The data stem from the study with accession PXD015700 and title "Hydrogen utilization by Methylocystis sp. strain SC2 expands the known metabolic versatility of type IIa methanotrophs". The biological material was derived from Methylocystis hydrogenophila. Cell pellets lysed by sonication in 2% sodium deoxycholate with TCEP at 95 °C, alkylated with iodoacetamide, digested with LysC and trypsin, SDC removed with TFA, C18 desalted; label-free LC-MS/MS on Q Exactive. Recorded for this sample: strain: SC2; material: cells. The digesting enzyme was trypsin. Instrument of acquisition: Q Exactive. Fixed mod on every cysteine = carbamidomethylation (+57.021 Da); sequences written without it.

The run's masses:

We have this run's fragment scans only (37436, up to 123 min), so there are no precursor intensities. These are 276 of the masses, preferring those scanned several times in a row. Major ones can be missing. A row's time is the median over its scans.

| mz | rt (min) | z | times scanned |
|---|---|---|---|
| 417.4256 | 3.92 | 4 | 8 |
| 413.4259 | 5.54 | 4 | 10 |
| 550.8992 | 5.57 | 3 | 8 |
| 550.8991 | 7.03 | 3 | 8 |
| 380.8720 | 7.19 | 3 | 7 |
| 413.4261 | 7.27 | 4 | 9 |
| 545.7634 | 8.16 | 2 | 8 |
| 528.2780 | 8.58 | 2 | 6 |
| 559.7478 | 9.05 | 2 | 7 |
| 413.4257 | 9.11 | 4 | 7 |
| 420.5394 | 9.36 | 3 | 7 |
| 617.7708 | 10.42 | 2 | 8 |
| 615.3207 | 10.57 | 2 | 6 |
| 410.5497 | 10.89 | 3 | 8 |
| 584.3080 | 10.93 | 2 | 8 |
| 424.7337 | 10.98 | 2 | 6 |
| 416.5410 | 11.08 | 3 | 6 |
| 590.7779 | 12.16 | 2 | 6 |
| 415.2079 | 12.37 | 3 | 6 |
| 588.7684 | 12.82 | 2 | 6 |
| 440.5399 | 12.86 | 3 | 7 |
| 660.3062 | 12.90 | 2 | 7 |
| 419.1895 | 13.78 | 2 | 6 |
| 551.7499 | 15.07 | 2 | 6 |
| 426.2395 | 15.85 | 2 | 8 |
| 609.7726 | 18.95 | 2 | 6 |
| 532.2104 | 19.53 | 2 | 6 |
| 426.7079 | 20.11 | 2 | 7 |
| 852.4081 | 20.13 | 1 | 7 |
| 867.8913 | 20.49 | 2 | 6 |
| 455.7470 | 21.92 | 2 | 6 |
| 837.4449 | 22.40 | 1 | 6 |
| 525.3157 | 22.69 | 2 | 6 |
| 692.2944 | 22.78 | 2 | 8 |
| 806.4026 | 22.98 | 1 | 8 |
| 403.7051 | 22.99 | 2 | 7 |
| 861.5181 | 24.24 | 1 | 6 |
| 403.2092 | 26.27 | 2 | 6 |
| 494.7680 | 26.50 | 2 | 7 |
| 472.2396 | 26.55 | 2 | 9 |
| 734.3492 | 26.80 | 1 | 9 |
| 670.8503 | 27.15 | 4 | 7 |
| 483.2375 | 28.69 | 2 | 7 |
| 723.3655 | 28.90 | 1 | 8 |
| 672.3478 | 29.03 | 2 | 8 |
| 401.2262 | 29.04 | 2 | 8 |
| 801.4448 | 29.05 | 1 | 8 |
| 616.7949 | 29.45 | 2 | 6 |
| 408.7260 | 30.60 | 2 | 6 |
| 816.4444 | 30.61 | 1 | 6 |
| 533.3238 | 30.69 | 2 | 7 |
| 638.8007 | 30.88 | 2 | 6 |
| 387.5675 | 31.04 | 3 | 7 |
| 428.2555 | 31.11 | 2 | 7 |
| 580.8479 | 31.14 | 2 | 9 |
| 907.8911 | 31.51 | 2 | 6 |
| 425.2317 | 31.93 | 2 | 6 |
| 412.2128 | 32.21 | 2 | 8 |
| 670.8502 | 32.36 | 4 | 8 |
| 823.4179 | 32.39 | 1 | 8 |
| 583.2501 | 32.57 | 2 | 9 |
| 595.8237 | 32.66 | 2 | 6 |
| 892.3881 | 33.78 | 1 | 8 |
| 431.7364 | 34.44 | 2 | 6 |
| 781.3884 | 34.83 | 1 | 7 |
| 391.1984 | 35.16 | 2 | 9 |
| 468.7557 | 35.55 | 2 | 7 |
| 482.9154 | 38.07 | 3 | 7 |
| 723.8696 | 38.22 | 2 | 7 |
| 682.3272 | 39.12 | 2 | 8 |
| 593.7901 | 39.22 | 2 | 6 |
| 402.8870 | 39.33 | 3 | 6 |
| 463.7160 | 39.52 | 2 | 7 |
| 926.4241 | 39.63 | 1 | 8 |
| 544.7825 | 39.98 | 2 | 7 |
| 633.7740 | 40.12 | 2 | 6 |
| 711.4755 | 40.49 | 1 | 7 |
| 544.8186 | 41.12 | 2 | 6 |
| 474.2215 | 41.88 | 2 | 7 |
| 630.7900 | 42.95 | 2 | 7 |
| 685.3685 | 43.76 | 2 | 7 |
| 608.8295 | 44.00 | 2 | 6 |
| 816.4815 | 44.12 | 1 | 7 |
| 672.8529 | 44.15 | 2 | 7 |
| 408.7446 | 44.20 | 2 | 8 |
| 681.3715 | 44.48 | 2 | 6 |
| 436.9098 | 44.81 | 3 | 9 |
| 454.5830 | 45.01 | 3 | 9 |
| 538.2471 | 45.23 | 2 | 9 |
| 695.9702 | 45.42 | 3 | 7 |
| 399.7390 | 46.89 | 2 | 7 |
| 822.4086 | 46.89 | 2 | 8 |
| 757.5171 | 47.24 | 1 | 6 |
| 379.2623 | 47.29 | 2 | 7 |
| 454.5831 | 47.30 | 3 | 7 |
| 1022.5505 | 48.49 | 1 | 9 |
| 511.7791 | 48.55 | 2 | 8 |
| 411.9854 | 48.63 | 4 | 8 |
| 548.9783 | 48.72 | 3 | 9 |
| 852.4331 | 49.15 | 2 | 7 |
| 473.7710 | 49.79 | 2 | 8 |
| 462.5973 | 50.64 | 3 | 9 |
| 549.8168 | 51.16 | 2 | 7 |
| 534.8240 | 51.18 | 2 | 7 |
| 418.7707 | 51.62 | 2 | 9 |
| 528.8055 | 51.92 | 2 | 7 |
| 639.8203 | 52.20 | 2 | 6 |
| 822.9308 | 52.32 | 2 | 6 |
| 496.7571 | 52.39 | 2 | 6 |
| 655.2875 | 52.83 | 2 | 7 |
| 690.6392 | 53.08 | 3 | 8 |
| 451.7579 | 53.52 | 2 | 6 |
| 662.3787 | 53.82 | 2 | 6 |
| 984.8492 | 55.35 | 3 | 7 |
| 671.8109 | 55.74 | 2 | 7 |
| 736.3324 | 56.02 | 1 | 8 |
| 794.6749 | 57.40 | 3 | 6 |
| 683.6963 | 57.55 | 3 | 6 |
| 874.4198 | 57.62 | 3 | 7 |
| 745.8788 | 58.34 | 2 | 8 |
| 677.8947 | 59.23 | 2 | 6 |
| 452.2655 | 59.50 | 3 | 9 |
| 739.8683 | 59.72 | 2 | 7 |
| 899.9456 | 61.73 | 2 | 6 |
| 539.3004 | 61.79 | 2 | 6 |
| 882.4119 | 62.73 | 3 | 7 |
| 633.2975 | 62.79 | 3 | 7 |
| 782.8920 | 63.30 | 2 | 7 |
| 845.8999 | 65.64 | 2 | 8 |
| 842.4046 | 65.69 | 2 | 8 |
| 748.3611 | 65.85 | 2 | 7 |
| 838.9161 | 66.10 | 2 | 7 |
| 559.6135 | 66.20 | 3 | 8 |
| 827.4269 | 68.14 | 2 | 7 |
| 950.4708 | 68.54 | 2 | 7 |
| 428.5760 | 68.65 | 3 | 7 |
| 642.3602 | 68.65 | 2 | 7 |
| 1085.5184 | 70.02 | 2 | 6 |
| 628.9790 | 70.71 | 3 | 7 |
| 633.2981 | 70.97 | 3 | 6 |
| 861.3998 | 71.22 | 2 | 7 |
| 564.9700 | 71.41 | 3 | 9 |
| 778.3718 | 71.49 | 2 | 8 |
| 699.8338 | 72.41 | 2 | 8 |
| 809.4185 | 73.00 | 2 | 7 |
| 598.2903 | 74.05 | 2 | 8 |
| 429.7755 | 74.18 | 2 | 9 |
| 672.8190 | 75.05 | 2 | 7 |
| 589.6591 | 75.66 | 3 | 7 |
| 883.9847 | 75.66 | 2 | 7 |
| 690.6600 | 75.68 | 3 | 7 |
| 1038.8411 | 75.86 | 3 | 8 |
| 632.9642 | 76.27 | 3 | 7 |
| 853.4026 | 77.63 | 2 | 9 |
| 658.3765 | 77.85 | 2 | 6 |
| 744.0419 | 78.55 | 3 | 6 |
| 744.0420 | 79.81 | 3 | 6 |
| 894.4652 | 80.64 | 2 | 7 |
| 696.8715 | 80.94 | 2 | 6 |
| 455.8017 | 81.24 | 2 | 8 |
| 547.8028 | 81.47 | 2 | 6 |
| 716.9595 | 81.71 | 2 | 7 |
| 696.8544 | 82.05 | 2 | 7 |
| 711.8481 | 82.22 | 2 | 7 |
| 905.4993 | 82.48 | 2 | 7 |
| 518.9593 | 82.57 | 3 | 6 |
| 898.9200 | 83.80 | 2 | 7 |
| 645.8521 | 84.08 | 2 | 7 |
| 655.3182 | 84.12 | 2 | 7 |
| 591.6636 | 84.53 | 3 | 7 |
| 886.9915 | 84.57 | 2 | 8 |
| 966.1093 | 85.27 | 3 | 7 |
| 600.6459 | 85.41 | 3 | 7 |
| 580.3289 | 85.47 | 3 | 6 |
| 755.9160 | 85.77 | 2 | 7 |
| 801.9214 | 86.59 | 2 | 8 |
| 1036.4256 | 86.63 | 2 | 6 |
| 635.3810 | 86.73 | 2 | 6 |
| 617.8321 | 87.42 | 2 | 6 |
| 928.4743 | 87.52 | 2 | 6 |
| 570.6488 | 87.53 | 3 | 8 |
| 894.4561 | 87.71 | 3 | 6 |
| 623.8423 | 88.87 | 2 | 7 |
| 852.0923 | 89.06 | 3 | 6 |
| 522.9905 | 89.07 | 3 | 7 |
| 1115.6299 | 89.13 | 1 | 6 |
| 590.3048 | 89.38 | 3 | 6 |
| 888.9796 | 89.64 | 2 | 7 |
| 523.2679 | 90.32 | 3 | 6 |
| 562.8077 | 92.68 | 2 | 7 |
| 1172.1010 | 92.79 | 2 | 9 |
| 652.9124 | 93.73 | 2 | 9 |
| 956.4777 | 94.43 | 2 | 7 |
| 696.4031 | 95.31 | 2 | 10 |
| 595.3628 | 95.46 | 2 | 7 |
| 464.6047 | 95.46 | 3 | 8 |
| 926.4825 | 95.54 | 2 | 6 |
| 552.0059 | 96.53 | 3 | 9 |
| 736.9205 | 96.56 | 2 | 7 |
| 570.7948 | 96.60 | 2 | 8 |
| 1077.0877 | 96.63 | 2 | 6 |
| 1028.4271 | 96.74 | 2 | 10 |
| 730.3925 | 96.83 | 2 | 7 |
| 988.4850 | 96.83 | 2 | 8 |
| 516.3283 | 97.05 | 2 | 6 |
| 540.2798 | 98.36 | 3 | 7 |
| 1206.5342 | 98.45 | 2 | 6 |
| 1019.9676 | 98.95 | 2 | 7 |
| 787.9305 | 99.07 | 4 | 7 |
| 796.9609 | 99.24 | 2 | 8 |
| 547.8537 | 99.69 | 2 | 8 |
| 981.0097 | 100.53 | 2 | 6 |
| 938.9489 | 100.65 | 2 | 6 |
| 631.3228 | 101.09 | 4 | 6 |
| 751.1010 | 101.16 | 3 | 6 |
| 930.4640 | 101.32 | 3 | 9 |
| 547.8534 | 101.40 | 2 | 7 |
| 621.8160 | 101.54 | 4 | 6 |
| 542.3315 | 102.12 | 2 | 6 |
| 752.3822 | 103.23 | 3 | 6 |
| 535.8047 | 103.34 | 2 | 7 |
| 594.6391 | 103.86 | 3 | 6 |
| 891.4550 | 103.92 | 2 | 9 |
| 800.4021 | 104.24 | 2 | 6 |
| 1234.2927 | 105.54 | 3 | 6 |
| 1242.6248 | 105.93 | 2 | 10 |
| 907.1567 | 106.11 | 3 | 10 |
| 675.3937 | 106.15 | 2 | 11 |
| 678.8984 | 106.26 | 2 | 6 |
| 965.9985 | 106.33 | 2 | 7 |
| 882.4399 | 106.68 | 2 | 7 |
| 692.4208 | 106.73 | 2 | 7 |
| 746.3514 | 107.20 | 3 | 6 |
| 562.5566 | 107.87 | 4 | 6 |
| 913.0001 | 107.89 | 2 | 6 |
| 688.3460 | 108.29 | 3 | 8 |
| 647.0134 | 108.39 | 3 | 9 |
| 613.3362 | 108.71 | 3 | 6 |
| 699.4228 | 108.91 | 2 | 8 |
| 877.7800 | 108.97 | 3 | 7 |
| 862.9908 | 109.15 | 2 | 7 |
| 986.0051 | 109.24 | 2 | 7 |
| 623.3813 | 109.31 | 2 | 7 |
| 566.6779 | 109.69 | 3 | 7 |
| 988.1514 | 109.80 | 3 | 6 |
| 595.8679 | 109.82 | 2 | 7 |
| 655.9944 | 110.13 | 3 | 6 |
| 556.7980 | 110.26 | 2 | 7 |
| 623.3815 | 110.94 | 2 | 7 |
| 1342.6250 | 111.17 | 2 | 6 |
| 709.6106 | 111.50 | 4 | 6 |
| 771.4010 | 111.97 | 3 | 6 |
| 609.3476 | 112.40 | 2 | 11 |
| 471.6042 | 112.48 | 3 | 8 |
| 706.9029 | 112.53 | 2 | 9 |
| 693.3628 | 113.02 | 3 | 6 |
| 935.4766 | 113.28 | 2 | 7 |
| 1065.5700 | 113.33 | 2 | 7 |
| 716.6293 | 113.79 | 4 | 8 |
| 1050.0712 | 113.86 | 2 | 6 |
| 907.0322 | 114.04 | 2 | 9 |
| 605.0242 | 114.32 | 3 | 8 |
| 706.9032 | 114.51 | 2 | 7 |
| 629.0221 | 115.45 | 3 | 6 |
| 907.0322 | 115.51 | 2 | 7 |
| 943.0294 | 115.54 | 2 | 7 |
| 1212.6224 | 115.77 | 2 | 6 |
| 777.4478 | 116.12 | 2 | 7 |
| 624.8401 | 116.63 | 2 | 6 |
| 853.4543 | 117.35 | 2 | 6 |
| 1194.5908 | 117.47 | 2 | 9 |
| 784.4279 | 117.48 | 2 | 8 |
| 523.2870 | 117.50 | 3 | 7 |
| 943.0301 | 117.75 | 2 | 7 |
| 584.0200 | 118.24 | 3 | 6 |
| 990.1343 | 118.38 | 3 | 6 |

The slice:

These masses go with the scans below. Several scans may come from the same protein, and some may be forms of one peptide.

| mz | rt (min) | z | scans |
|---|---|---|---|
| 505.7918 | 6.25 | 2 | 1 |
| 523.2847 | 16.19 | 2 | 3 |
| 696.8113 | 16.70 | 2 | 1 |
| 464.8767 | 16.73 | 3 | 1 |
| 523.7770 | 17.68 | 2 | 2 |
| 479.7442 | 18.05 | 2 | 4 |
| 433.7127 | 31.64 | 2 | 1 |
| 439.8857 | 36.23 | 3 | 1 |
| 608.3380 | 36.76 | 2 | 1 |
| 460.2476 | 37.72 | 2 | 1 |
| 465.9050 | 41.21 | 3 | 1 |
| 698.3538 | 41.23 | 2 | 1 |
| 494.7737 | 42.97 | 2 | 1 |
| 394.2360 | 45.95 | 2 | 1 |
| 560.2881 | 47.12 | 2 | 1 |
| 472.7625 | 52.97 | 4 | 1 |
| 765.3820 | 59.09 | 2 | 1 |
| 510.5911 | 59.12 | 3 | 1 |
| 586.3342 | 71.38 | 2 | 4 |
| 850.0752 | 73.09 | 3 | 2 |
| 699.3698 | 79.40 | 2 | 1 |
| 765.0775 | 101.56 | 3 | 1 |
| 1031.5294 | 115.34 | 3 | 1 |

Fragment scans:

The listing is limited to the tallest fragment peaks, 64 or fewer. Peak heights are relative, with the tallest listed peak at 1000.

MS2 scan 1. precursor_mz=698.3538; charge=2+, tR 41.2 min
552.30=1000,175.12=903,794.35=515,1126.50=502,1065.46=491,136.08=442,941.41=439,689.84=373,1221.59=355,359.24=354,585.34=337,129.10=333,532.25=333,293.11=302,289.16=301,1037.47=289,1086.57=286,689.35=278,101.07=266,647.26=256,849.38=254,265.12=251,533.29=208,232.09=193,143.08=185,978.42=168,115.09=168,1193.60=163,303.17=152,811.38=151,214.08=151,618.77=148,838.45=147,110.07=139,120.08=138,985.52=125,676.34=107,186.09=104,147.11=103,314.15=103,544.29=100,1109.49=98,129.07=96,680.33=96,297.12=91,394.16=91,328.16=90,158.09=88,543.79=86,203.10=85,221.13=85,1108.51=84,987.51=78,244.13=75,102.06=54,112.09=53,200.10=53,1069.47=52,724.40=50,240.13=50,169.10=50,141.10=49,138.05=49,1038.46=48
ID: YETFNRPEALR
Reliability: 98%
Next best: none close
Identified fragments: 102.06 (E immonium); 112.09 (R-NH3 immonium); 120.08 (F immonium); 136.08 (Y immonium); 158.09 (y1-NH3); 175.12 (y1); 265.12 (a2); 293.11 (b2); 359.24 (y3); 394.16 (b3); 543.79 (y9-NH3^2); 544.29 (y9-NH3^2 13C); 552.30 (y9^2); 585.34 (y5); 689.35 (parent-H2O^2); 689.84 (parent-NH3^2); 794.35 (b6-NH3); 811.38 (b6); 838.45 (y7-NH3); 985.52 (y8-NH3); 1037.47 (b8); 1086.57 (y9-NH3); 1108.51 (b9); 1193.60 (a10); 1221.59 (b10)

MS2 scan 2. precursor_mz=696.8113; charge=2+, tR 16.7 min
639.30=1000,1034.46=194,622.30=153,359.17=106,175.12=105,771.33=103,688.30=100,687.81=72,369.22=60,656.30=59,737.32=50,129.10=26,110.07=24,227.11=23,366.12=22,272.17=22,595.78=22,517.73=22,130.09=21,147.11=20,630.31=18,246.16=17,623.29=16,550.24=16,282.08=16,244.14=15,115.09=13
ID: DSRPAEDSSCIR
Reliability: 99%
Next best: none close
Identified fragments: 175.12 (y1); 244.14 (internal SR); 359.17 (b3); 517.73 (y9^2); 595.78 (y10^2); 622.30 (y5); 639.30 (y11^2); 656.30 (b6); 687.81 (parent-H2O^2); 688.30 (parent-NH3^2); 737.32 (y6); 771.33 (b7); 1034.46 (y9)

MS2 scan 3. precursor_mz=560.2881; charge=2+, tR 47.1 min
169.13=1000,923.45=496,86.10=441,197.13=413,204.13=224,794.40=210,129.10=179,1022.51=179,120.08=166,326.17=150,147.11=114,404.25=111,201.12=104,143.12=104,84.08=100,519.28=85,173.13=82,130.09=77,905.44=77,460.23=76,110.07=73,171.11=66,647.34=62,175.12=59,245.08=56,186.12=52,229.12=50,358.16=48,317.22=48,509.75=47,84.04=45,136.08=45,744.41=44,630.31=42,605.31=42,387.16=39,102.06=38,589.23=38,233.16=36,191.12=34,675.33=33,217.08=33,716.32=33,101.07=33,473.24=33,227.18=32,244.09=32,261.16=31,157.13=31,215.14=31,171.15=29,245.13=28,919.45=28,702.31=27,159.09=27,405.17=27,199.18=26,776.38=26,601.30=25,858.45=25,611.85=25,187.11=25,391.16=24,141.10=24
ID: PVEFQDSIGK
Reliability: 90%
Next best: none close
Identified fragments: 84.04 (E-H2O immonium); 84.08 (K-NH3 immonium); 86.10 (L/I immonium); 101.07 (Q immonium); 102.06 (E immonium); 120.08 (F immonium); 129.10 (y1-H2O); 130.09 (y1-NH3); 143.12 (internal IG-CO); 147.11 (y1); 169.13 (a2); 171.11 (internal IG); 173.13 (internal SI-CO); 186.12 (y2-H2O); 187.11 (y2-NH3); 197.13 (b2); 201.12 (internal SI); 204.13 (y2); 229.12 (internal VE); 244.09 (internal QD); 317.22 (y3); 326.17 (b3); 387.16 (internal EFQ-H2O); 391.16 (internal FQD); 404.25 (y4); 405.17 (internal EFQ); 473.24 (b4); 519.28 (y5); 601.30 (b5); 630.31 (y6-NH3); 647.34 (y6); 716.32 (b6); 794.40 (y7); 905.44 (y8-H2O); 923.45 (y8); 1022.51 (y9)

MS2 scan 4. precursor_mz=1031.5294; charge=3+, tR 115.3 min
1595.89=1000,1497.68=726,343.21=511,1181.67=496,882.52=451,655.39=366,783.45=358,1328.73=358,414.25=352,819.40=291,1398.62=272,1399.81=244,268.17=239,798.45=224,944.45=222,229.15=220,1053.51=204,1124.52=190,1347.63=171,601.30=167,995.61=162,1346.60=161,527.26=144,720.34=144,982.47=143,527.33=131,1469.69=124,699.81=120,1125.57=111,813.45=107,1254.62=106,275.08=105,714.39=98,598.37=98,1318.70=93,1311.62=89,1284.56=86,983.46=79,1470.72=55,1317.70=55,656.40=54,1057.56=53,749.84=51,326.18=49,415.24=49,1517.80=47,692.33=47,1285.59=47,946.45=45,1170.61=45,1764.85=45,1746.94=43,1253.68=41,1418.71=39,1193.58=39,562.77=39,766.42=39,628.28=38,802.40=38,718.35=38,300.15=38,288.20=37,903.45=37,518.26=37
ID: DAPHEGIVYAACGGVPVAFGEIVQGALAPAR
Reliability: 99%
Next best: none close
Identified fragments: 268.17 (internal PVA); 275.08 (internal CGG); 300.15 (internal EGI); 326.18 (y3-NH3); 343.21 (y3); 414.25 (y4); 527.26 (b10^2); 527.33 (y5); 562.77 (b11^2); 598.37 (y6); 601.30 (internal PVAFGE); 655.39 (y7); 699.81 (b14^2); 720.34 (b7); 766.42 (y8-NH3); 783.45 (y8); 798.45 (y16^2); 819.40 (b8); 882.52 (y9); 982.47 (b9); 995.61 (y10); 1053.51 (b10); 1181.67 (y12); 1284.56 (b12); 1328.73 (y13); 1398.62 (b14); 1469.69 (a15); 1497.68 (b15); 1595.89 (y16); 1764.85 (b18)

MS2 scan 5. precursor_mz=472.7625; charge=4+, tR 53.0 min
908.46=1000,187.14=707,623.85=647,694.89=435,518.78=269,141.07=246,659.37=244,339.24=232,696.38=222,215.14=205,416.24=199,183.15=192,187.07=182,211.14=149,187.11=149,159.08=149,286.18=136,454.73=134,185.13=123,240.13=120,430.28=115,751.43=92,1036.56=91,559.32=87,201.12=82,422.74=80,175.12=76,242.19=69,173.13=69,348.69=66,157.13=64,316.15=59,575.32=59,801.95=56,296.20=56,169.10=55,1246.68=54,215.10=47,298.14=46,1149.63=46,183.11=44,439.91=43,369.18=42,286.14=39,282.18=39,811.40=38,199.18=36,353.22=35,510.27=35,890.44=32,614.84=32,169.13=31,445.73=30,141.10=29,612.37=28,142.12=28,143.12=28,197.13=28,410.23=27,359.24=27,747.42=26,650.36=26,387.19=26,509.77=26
ID: not identified

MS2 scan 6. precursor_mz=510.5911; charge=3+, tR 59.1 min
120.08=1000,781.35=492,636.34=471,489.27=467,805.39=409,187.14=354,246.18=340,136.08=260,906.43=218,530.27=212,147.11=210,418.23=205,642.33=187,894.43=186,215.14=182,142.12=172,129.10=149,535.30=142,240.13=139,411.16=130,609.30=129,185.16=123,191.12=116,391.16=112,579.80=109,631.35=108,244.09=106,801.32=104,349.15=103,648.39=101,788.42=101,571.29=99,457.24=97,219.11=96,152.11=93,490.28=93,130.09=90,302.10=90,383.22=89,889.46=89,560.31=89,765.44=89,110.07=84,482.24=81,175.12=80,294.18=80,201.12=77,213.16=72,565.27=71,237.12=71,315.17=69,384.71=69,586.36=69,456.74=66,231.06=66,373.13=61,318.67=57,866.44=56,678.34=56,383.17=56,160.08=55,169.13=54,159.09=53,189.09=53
ID: SEGHVVGDIFAGDVK
Reliability: 99%
Next best: none close
Identified fragments: 110.07 (H immonium); 120.08 (F immonium); 129.10 (y1-H2O); 130.09 (y1-NH3); 147.11 (y1); 189.09 (a2); 191.12 (internal FA-CO); 219.11 (internal FA); 244.09 (internal AGD); 246.18 (y2); 318.67 (y6^2); 383.17 (a4); 391.16 (internal FAGD); 411.16 (b4); 418.23 (y4); 489.27 (y5); 609.30 (b6); 636.34 (y6); 781.35 (b8); 866.44 (a9); 894.43 (b9)

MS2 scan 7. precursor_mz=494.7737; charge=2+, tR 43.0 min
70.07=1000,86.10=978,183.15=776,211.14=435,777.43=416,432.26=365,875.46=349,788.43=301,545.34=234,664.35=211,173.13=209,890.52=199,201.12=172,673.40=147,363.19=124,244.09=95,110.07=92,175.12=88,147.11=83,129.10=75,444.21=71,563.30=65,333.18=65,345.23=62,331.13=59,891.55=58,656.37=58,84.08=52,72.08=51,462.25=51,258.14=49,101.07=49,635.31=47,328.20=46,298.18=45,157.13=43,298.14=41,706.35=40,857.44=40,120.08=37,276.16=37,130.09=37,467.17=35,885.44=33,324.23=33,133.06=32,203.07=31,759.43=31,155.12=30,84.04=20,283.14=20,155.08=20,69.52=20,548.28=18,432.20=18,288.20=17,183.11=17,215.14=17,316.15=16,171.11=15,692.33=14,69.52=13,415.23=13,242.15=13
ID: LSDQISGLR
Reliability: 99%
Next best: none close
Identified fragments: 84.04 (Q-NH3 immonium); 86.10 (L/I immonium); 101.07 (Q immonium); 171.11 (internal GL); 173.13 (a2); 175.12 (y1); 183.11 (b2-H2O); 201.12 (b2); 203.07 (internal SD); 242.15 (internal QI); 244.09 (internal DQ); 258.14 (internal ISG); 288.20 (y2); 298.14 (b3-H2O); 316.15 (b3); 328.20 (y3-NH3); 331.13 (internal SDQ); 345.23 (y3); 415.23 (y4-NH3); 432.26 (y4); 444.21 (b4); 545.34 (y5); 656.37 (y6-NH3); 673.40 (y6); 788.43 (y7); 857.44 (y8-H2O); 875.46 (y8)

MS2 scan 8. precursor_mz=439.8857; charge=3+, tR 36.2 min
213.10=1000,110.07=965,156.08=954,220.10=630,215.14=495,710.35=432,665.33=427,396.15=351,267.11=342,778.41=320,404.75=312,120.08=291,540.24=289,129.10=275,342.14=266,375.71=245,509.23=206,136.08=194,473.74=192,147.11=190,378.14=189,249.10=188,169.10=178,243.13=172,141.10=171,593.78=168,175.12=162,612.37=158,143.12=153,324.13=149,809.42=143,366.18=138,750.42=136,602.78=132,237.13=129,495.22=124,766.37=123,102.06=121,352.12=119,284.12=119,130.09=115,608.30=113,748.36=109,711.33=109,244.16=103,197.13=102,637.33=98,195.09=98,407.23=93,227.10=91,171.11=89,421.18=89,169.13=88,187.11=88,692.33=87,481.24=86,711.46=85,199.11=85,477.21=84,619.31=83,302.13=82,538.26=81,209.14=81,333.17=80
ID: LEEHVGLTPEGH
Reliability: 99%
Next best: none close
Identified fragments: 102.06 (E immonium); 110.07 (H immonium); 143.12 (internal GL-CO); 156.08 (y1); 171.11 (internal GL); 195.09 (y2-H2O); 199.11 (internal TP); 209.14 (internal HV-CO); 213.10 (y2); 215.14 (a2); 220.10 (y4^2); 227.10 (internal PE); 237.13 (internal HV); 243.13 (b2); 249.10 (internal EH-H2O); 267.11 (internal EH); 284.12 (internal PEG); 324.13 (y3-H2O); 333.17 (b6^2); 342.14 (y3); 366.18 (internal EHV); 378.14 (internal EEH-H2O); 396.15 (internal EEH); 421.18 (y4-H2O); 473.74 (y9^2); 481.24 (a4); 495.22 (internal EEHV); 509.23 (b4); 538.26 (y10^2); 540.24 (y5); 593.78 (y11-H2O^2); 602.78 (y11^2); 608.30 (b5); 637.33 (a6); 665.33 (b6); 692.33 (y7-H2O); 710.35 (y7); 750.42 (a7); 778.41 (b7); 809.42 (y8)

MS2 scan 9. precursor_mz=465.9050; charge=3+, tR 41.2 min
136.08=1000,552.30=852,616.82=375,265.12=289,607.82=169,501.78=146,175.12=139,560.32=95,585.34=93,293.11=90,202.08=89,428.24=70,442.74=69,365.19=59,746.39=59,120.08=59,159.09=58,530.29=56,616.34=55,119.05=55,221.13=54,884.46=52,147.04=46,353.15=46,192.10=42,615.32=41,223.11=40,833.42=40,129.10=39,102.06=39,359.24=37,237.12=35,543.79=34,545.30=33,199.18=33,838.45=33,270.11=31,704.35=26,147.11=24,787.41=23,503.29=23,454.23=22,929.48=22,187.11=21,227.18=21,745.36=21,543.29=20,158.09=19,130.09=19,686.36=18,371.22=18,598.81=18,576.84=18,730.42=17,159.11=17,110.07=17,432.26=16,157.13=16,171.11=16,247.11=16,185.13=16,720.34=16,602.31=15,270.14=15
Same neutral mass as scan 1, at another charge and at about the same time. Recurring here: that scan's b2, y1, y3, y5 and y9^2.
ID: YETFNRPEALR
Reliability: 99%
Next best: none close
Identified fragments: 102.06 (E immonium); 120.08 (F immonium); 136.08 (Y immonium); 157.13 (internal AL-CO); 158.09 (y1-NH3); 175.12 (y1); 185.13 (internal AL); 265.12 (a2); 293.11 (b2); 359.24 (y3); 371.22 (y6^2); 428.24 (y7^2); 501.78 (y8^2); 543.29 (y9-H2O^2); 543.79 (y9-NH3^2); 552.30 (y9^2); 585.34 (y5); 607.82 (y10-H2O^2); 616.82 (y10^2); 838.45 (y7-NH3)

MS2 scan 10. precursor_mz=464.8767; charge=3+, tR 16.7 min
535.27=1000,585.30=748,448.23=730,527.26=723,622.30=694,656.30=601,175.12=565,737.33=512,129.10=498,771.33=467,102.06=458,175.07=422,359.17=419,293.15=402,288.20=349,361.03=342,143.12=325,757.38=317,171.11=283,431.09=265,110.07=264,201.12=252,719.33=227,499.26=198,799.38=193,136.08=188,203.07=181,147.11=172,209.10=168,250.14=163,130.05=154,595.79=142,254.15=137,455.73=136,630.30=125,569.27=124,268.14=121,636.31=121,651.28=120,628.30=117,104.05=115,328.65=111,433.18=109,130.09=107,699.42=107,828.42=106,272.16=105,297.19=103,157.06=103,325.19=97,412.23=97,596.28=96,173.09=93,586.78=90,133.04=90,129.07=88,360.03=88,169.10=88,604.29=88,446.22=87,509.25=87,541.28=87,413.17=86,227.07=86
The same neutral mass as scan 2, at another charge and at about the same time. Shared peaks include that scan's b3, b6, b7, y1, y5, y6 and y10^2.
ID: DSRPAEDSSCIR
Reliability: 99%
Next best: none close
Identified fragments: 102.06 (E immonium); 133.04 (C(cam) immonium); 169.10 (internal PA); 175.07 (a2); 175.12 (y1); 203.07 (b2); 268.14 (y4^2); 288.20 (y2); 328.65 (b6^2); 359.17 (b3); 412.23 (internal SRPA); 413.17 (internal PAED); 448.23 (y3); 499.26 (a5); 509.25 (b5-H2O); 527.26 (b5); 535.27 (y4); 586.78 (y10-H2O^2); 595.79 (y10^2); 604.29 (y5-H2O); 622.30 (y5); 628.30 (a6); 630.30 (y11-H2O^2); 656.30 (b6); 737.33 (y6); 771.33 (b7)

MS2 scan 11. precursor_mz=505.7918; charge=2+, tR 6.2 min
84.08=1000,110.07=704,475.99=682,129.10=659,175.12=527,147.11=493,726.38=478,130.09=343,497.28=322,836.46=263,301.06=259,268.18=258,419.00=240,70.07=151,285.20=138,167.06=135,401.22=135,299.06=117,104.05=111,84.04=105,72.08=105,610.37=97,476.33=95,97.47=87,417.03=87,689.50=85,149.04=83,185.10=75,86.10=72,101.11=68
ID: KRPVEPER
Reliability: 45%
Next best: something unlisted [55%]
Identified fragments: 70.07 (P immonium); 72.08 (V immonium); 84.04 (E-H2O immonium); 84.08 (K-NH3 immonium); 101.11 (a1); 175.12 (y1); 268.18 (b2-NH3); 285.20 (b2); 401.22 (y3); 497.28 (parent-NH3^2); 610.37 (b5); 726.38 (y6); 836.46 (b7)

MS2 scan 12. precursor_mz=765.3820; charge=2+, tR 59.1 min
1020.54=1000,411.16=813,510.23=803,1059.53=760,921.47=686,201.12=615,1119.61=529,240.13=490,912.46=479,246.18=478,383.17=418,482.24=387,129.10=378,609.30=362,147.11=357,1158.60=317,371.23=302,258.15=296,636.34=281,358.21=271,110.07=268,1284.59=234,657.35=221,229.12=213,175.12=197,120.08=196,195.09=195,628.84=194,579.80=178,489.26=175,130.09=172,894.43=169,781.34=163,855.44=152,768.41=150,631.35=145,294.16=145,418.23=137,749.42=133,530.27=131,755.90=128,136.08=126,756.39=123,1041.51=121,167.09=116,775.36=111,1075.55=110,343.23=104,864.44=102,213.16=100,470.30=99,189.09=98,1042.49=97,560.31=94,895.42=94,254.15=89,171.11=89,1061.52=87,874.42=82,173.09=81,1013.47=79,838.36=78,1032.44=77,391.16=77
Same neutral mass as scan 6, at another charge and at about the same time. Shared peaks include scan 6's b6, b8, b9, y1, y2, y4, y5 and y6.
ID: SEGHVVGDIFAGDVK
Reliability: 99%
Next best: none close
Identified fragments: 110.07 (H immonium); 120.08 (F immonium); 129.10 (y1-H2O); 130.09 (y1-NH3); 147.11 (y1); 167.09 (internal GH-CO); 189.09 (a2); 195.09 (internal GH); 201.12 (internal DI-CO); 229.12 (internal DI); 246.18 (y2); 294.16 (internal GHV); 383.17 (a4); 391.16 (internal FAGD); 411.16 (b4); 418.23 (y4); 482.24 (a5); 489.26 (y5); 510.23 (b5); 560.31 (y11^2); 609.30 (b6); 628.84 (y12^2); 636.34 (y6); 657.35 (y13^2); 749.42 (y7); 781.34 (b8); 864.44 (y8); 894.43 (b9); 921.47 (y9); 1020.54 (y10); 1041.51 (b10); 1119.61 (y11); 1284.59 (b13)

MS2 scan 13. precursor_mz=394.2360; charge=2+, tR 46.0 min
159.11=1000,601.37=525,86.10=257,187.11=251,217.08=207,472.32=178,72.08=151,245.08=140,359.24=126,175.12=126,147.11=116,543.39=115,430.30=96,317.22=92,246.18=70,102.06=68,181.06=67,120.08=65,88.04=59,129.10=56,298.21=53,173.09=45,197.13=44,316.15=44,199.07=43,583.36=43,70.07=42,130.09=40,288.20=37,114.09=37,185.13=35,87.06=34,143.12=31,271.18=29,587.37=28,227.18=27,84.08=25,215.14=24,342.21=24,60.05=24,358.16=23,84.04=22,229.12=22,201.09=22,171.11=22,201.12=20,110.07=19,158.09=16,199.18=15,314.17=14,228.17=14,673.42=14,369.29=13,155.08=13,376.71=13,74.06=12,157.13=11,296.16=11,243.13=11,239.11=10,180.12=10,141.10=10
ID: SVEIALR
Reliability: 98%
Next best: none close
Identified fragments: 60.05 (a1); 72.08 (V immonium); 84.04 (E-H2O immonium); 86.10 (L/I immonium); 102.06 (E immonium); 157.13 (internal IA-CO); 158.09 (y1-NH3); 159.11 (a2); 175.12 (y1); 185.13 (internal IA); 187.11 (b2); 201.12 (internal VE-CO); 215.14 (internal EI-CO); 229.12 (internal VE); 243.13 (internal EI); 271.18 (y2-NH3); 288.20 (y2); 296.16 (internal EIA-H2O); 298.21 (internal IAL); 314.17 (internal EIA); 316.15 (b3); 342.21 (y3-NH3); 359.24 (y3); 472.32 (y4); 583.36 (y5-H2O); 601.37 (y5)

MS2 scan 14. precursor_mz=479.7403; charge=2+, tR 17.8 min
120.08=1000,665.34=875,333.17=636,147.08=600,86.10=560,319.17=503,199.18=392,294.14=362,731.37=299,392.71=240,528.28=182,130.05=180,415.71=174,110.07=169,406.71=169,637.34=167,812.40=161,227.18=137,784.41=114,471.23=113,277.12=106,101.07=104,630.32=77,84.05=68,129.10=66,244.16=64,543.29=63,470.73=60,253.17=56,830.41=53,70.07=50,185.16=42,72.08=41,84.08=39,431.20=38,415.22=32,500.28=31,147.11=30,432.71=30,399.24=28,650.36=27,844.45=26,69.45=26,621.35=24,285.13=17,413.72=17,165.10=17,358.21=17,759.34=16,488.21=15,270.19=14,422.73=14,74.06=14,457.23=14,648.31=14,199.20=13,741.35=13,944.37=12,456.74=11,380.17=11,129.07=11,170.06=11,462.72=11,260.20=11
ID: LREEHFQ
Reliability: 99%
Next best: none close
Identified fragments: 84.05 (E-H2O immonium); 86.10 (L/I immonium); 101.07 (Q immonium); 110.07 (H immonium); 120.08 (F immonium); 129.07 (y1-H2O); 130.05 (y1-NH3); 147.08 (y1); 253.17 (b2-NH3); 270.19 (b2); 277.12 (y2-NH3); 285.13 (internal HF); 294.14 (y2); 333.17 (b5^2); 399.24 (b3); 406.71 (b6^2); 431.20 (y3); 470.73 (parent-H2O^2); 471.23 (parent-NH3^2); 500.28 (a4); 528.28 (b4); 637.34 (a5); 648.31 (b5-NH3); 665.34 (b5); 784.41 (a6); 812.40 (b6)
Probable co-eluting peptide: IITSGGANPK/2 at m/z 479.27, with 147.11 (y1); 227.18 (b2); 244.16 (y2); 358.21 (y3); 543.29 (y6); 630.32 (y7); 731.37 (y8)

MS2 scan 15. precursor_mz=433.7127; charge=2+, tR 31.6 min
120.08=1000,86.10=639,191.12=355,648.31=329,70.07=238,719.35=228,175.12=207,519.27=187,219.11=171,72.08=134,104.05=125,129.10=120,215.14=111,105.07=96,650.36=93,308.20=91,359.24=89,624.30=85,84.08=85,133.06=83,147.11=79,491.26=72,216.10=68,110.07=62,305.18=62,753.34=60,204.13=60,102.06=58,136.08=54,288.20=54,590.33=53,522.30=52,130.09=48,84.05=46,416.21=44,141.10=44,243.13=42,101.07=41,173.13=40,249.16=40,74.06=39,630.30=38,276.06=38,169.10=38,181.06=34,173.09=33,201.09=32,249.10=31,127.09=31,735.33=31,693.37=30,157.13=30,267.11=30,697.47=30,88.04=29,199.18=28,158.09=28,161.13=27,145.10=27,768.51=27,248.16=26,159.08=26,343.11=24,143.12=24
ID: unknown

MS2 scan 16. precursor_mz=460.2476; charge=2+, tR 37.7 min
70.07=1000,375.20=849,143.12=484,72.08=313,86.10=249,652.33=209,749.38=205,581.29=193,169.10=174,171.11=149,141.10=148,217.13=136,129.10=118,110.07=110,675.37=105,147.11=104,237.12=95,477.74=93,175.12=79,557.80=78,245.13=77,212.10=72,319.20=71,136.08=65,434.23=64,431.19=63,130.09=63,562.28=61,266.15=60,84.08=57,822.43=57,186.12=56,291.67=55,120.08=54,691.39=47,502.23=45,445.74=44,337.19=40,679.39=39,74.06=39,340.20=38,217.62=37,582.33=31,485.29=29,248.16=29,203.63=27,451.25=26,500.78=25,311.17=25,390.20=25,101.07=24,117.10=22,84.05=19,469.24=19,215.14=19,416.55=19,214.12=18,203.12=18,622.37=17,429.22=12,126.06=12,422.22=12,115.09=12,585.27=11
ID: AVPAFDATK
Reliability: 98%
Next best: none close
Identified fragments: 70.07 (P immonium); 72.08 (V immonium); 74.06 (T immonium); 84.08 (K-NH3 immonium); 120.08 (F immonium); 129.10 (y1-H2O); 130.09 (y1-NH3); 141.10 (internal PA-CO); 143.12 (a2); 147.11 (y1); 169.10 (internal PA); 171.11 (b2); 248.16 (y2); 319.20 (y3); 375.20 (y7^2); 431.19 (internal PAFD); 451.25 (parent-H2O^2); 502.23 (internal PAFDA); 581.29 (y5); 652.33 (y6); 749.38 (y7)

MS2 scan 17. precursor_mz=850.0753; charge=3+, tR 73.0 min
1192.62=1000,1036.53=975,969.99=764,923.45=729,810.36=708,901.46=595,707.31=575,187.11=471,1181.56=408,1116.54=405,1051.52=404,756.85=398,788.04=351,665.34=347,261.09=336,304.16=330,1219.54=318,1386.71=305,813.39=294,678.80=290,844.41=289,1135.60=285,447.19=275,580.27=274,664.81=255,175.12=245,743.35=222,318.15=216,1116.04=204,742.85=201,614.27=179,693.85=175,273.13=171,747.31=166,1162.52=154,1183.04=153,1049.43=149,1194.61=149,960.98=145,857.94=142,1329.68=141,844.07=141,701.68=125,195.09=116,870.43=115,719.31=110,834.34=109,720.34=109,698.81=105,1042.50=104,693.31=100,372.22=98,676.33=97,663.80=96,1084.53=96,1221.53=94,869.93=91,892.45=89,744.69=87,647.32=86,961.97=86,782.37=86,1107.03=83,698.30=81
ID: SVMEYHSSQIGHGVLLTEFEER
Reliability: 99%
Next best: none close
Identified fragments: 175.12 (y1); 187.11 (b2); 195.09 (internal GH); 261.09 (internal ME); 304.16 (y2); 318.15 (b3); 447.19 (b4); 580.27 (y4); 665.34 (y11^2); 678.80 (b12^2); 693.85 (y12^2); 698.30 (b13-H2O^2); 698.81 (b13-NH3^2); 707.31 (b13^2); 747.31 (b6); 756.85 (b14^2); 788.04 (y20^3); 810.36 (y6); 813.39 (b15^2); 834.34 (b7); 844.07 (parent-H2O^3); 844.41 (parent-NH3^3); 857.94 (y15^2); 869.93 (b16^2); 870.43 (b16^2 13C); 892.45 (y16-H2O^2); 901.46 (y16^2); 923.45 (y7); 960.98 (y17-H2O^2); 969.99 (y17^2); 1036.53 (y8); 1042.50 (y18-H2O^2); 1049.43 (b9); 1051.52 (y18^2); 1107.03 (y19-H2O^2); 1116.04 (y19^2); 1116.54 (y19^2 13C); 1135.60 (y9); 1162.52 (b10); 1181.56 (y20^2); 1192.62 (y10); 1219.54 (b11); 1329.68 (y11); 1386.71 (y12)

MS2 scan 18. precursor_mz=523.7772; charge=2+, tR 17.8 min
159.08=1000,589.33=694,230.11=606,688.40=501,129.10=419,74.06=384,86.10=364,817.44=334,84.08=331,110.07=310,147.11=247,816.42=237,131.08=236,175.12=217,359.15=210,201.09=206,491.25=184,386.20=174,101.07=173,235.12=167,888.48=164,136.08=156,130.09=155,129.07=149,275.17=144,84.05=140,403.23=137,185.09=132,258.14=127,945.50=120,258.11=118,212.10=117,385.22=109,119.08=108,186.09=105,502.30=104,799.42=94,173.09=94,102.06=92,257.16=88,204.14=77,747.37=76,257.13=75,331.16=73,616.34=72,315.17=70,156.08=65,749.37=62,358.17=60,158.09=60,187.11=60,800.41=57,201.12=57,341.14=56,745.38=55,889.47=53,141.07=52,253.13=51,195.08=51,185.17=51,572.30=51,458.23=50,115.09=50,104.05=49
ID: TGAQ(deam)VSVQQK
Reliability: 99%
Next best: none close
Identified fragments: 74.06 (a1); 84.05 (Q-NH3 immonium); 84.08 (K-NH3 immonium); 101.07 (Q immonium); 129.07 (internal GA); 129.10 (y1-H2O); 130.09 (y1-NH3); 131.08 (a2); 141.07 (b2-H2O); 147.11 (y1); 159.08 (b2); 173.09 (internal AQ(deam)-CO); 187.11 (internal VS); 201.09 (internal AQ(deam)); 212.10 (b3-H2O); 230.11 (b3); 257.13 (internal QQ); 257.16 (y2-H2O); 258.11 (internal GAQ(deam)); 258.14 (y2-NH3); 275.17 (y2); 315.17 (internal SVQ); 331.16 (a4); 341.14 (b4-H2O); 359.15 (b4); 385.22 (y3-H2O); 386.20 (y3-NH3); 403.23 (y3); 458.23 (b5); 502.30 (y4); 572.30 (y5-NH3); 589.33 (y5); 688.40 (y6); 800.41 (y7-NH3); 817.44 (y7); 888.48 (y8); 945.50 (y9)

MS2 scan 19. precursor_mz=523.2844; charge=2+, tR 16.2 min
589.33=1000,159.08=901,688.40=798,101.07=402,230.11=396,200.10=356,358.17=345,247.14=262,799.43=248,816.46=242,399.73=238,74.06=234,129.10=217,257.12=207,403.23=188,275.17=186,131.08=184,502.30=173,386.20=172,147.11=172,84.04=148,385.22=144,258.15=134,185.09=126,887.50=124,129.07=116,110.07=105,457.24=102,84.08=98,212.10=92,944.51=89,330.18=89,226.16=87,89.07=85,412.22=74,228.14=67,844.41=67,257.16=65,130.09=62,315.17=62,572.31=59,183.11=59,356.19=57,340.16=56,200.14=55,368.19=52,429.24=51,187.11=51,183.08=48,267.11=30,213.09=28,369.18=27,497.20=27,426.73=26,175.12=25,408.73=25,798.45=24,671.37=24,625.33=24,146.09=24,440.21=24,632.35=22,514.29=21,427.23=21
Against scan 18, this peptide measures about 0.99 Da lighter. Shared peaks include that scan's b2, b3, y1, y2, y3, y4, y5 and y6. Moved by the same mass: scan 18's b4 to 358.17, b5 to 457.24, y7 to 816.46, y8 to 887.50, y9 to 944.51.
ID: TGAQVSVQQK
Reliability: 99%
Next best: none close
Identified fragments: 74.06 (a1); 84.04 (Q-NH3 immonium); 84.08 (K-NH3 immonium); 101.07 (Q immonium); 129.07 (internal GA); 129.10 (y1-H2O); 130.09 (y1-NH3); 131.08 (a2); 147.11 (y1); 159.08 (b2); 187.11 (internal VS); 200.10 (internal AQ); 200.14 (internal QV-CO); 212.10 (b3-H2O); 228.14 (internal QV); 230.11 (b3); 257.12 (internal QQ); 257.16 (y2-H2O); 258.15 (y2-NH3); 275.17 (y2); 315.17 (internal QVS); 330.18 (a4); 340.16 (b4-H2O); 356.19 (internal VQQ); 358.17 (b4); 385.22 (y3-H2O); 386.20 (y3-NH3); 399.73 (y7-H2O^2); 403.23 (y3); 408.73 (y7^2); 429.24 (a5); 440.21 (b5-NH3); 457.24 (b5); 502.30 (y4); 572.31 (y5-NH3); 589.33 (y5); 625.33 (b7-H2O); 671.37 (y6-NH3); 688.40 (y6); 798.45 (y7-H2O); 799.43 (y7-NH3); 816.46 (y7); 887.50 (y8); 944.51 (y9)

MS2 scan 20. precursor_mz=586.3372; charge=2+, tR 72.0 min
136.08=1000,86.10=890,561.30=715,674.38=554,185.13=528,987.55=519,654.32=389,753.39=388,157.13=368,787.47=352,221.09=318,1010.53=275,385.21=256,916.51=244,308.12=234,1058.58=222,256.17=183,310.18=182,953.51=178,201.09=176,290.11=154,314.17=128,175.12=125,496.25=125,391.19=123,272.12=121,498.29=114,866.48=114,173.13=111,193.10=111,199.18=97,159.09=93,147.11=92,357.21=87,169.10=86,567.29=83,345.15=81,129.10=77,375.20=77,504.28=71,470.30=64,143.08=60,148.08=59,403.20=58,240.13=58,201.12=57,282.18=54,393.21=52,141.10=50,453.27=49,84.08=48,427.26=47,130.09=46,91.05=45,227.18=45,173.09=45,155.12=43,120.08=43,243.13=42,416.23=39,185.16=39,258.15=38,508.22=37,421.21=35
ID: IAAELLGLSER
Reliability: 99%
Next best: none close
Identified fragments: 86.10 (L/I immonium); 143.08 (internal AA); 157.13 (a2); 173.09 (internal AE-CO); 173.13 (internal LS-CO); 175.12 (y1); 185.13 (b2); 199.18 (internal LL-CO); 201.09 (internal AE); 201.12 (internal LS); 227.18 (internal LL); 240.13 (internal GLS-H2O); 243.13 (internal EL); 256.17 (b3); 258.15 (internal GLS); 272.12 (internal AAE); 314.17 (internal AEL); 357.21 (a4); 385.21 (b4); 391.19 (y3); 427.26 (internal AELL); 470.30 (a5); 498.29 (b5); 504.28 (y4); 561.30 (y5); 674.38 (y6); 787.47 (y7); 916.51 (y8); 987.55 (y9); 1058.58 (y10)
Probable co-eluting peptide: YGSLVSAWYK/2 at m/z 587.30, with 147.11 (y1); 221.09 (b2); 308.12 (b3); 310.18 (y2); 421.21 (b4); 496.25 (y3); 567.29 (y4); 654.32 (y5); 753.39 (y6); 866.48 (y7); 953.51 (y8); 1010.53 (y9)

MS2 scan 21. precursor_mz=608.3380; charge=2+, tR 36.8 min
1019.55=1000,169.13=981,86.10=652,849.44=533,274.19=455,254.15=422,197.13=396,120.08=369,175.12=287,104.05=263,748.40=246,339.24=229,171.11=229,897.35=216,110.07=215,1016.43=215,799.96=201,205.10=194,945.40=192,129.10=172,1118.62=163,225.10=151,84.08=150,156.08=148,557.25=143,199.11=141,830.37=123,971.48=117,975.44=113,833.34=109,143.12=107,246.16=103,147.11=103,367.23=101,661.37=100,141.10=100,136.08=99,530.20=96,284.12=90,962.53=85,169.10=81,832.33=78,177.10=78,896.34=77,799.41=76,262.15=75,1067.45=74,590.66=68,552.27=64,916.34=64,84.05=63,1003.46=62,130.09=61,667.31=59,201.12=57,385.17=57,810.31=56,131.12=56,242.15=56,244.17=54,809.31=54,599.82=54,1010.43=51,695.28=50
ID: PVGLTSTQAVSR
Reliability: 99%
Next best: none close
Identified fragments: 84.05 (Q-NH3 immonium); 86.10 (L/I immonium); 143.12 (internal GL-CO); 169.13 (a2); 171.11 (internal GL); 175.12 (y1); 197.13 (b2); 254.15 (b3); 262.15 (y2); 339.24 (a4); 367.23 (b4); 661.37 (y6); 748.40 (y7); 849.44 (y8); 962.53 (y9); 1019.55 (y10); 1118.62 (y11)

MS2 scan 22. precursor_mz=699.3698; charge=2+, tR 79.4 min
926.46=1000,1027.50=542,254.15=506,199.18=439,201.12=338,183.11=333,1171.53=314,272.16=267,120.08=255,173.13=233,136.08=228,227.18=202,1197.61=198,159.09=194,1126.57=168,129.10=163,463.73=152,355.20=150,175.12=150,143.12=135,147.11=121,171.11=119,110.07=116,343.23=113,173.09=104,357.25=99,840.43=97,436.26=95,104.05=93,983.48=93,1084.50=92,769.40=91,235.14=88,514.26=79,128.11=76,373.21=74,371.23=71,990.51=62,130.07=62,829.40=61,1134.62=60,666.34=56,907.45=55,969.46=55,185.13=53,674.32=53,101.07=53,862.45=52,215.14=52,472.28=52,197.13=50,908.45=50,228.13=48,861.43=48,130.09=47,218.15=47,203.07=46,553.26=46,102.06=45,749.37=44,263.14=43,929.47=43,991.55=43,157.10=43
ID: VTAVTPYLCFAR
Reliability: 90%
Next best: none close
Identified fragments: 120.08 (F immonium); 136.08 (Y immonium); 143.12 (internal AV-CO); 171.11 (internal AV); 173.09 (internal TA); 173.13 (a2); 175.12 (y1); 183.11 (b2-H2O); 201.12 (b2); 254.15 (b3-H2O); 272.16 (b3); 343.23 (a4); 371.23 (b4); 463.73 (y7^2); 472.28 (b5); 514.26 (y8^2); 553.26 (y4); 666.34 (y5); 829.40 (y6); 926.46 (y7); 1027.50 (y8); 1126.57 (y9); 1197.61 (y10)

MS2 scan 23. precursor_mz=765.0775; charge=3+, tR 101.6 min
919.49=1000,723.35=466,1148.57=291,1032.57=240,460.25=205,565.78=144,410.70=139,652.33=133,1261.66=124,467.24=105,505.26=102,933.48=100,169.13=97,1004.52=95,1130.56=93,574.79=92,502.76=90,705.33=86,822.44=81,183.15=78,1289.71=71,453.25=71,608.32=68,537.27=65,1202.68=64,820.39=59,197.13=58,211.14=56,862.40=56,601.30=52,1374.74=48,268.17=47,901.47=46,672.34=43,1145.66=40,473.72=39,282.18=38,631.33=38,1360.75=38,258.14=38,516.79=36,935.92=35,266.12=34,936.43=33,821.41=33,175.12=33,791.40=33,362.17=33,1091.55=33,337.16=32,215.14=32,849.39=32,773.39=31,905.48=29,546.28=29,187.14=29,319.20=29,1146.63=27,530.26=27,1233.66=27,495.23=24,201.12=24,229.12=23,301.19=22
ID: AGHAGTLDPLASGILPVAFGEATK
Reliability: 99%
Next best: none close
Identified fragments: 169.13 (internal PV-CO); 183.15 (internal PL-CO); 187.14 (internal TL-CO); 197.13 (internal PV); 201.12 (internal LD-CO); 211.14 (internal PL); 215.14 (internal TL); 229.12 (internal LD); 258.14 (internal SGI); 266.12 (b3); 268.17 (internal PVA); 282.18 (internal PLA); 301.19 (y3-H2O); 319.20 (y3); 337.16 (b4); 362.17 (b8^2); 410.70 (b9^2); 460.25 (y9^2); 467.24 (b10^2); 495.23 (b6); 502.76 (b11^2); 505.26 (y5); 516.79 (y10^2); 537.27 (b12-H2O^2); 546.28 (b12^2); 565.78 (b13-H2O^2); 574.79 (b13^2); 601.30 (internal PVAFGE); 608.32 (b7); 631.33 (b14^2); 652.33 (y6); 705.33 (b8-H2O); 820.39 (b9); 822.44 (y8); 901.47 (y9-H2O); 905.48 (a10); 919.49 (y9); 933.48 (b10); 1004.52 (b11); 1032.57 (y10); 1091.55 (b12); 1130.56 (b13-H2O); 1145.66 (y11); 1148.57 (b13); 1202.68 (y12); 1233.66 (a14); 1261.66 (b14); 1289.71 (y13); 1360.75 (y14); 1374.74 (b15)

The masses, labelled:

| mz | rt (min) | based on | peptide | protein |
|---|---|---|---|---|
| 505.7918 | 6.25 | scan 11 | KRPVEPER (only a guess) | nrdR, if the peptide is right |
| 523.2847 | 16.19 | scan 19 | TGAQVSVQQK | ihfB |
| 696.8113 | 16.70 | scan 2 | DSRPAEDSSCIR | nrdR |
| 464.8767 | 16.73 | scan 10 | DSRPAEDSSCIR | nrdR |
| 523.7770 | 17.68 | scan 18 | TGAQ(deam)VSVQQK | ihfB |
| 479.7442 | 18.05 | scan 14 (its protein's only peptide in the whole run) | LREEHFQ | Cysteine rich repeat-containing protein (A0ABX6EG36) (rests on one peptide) |
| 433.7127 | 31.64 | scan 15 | no label | - |
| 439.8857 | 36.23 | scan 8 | LEEHVGLTPEGH | DUF4164 family protein (A0ABX6EI95) |
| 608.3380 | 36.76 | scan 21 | PVGLTSTQAVSR | truB |
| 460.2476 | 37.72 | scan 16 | AVPAFDATK | Glutathione S-transferase family protein (A0A3G8M7D8) |
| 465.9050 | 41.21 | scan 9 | YETFNRPEALR | Glutathione S-transferase family protein (A0A3G8M7D8) |
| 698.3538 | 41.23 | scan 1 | YETFNRPEALR | Glutathione S-transferase family protein (A0A3G8M7D8) |
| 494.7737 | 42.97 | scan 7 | LSDQISGLR | DUF4164 family protein (A0ABX6EI95) |
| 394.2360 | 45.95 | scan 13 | SVEIALR | nrdR |
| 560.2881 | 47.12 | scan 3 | PVEFQDSIGK | Anti-sigma factor NepR domain-containing protein (A0ABX6EHV1) |
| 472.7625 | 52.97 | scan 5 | no label | - |
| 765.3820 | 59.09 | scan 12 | SEGHVVGDIFAGDVK | ribose-phosphate diphosphokinase (A0ABX6EHP6) |
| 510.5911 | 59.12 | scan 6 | SEGHVVGDIFAGDVK | ribose-phosphate diphosphokinase (A0ABX6EHP6) |
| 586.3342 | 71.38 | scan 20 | IAAELLGLSER | Glutathione S-transferase family protein (A0A3G8M7D8) |
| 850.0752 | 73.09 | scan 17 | SVMEYHSSQIGHGVLLTEFEER | DUF4164 family protein (A0ABX6EI95) |
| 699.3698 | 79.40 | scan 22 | VTAVTPYLCFAR | ribose-phosphate diphosphokinase (A0ABX6EHP6) |
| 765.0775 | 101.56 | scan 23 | AGHAGTLDPLASGILPVAFGEATK | truB |
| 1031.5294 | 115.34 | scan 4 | DAPHEGIVYAACGGVPVAFGEIVQGALAPAR | truB |

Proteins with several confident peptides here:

- Scans 1, 9, 16 and 20: 3 peptides of Glutathione S-transferase family protein (EHO51_08320, A0A3G8M7D8, Methylocystis rosea). These scans cover residues 18-28, 112-122 and 189-197 of its 198 residues.
- Scans 2, 10 and 13: 2 peptides of Transcriptional repressor NrdR (nrdR, A0A9W6GTW1, Methylocystis echinoides). These scans cover residues 15-26 and 69-75 of its 159 residues. Scan 11 may belong here too.
- Scans 4, 21 and 23: 3 peptides of tRNA pseudouridine synthase B (truB, A0ABX6EJX5, Methylocystis rosea). These scans cover residues 20-31, 41-64 and 264-294 of its 300 residues.
- Scans 6, 12 and 22: 2 peptides of ribose-phosphate diphosphokinase (F7D13_04735, A0ABX6EHP6, Methylocystis rosea). These scans cover residues 102-113 and 220-234 of its 341 residues.
- Scans 7, 8 and 17: 3 peptides of DUF4164 family protein (F7D13_08660, A0ABX6EI95, Methylocystis rosea). These scans cover residues 69-77, 79-100 and 104-115 of its 115 residues.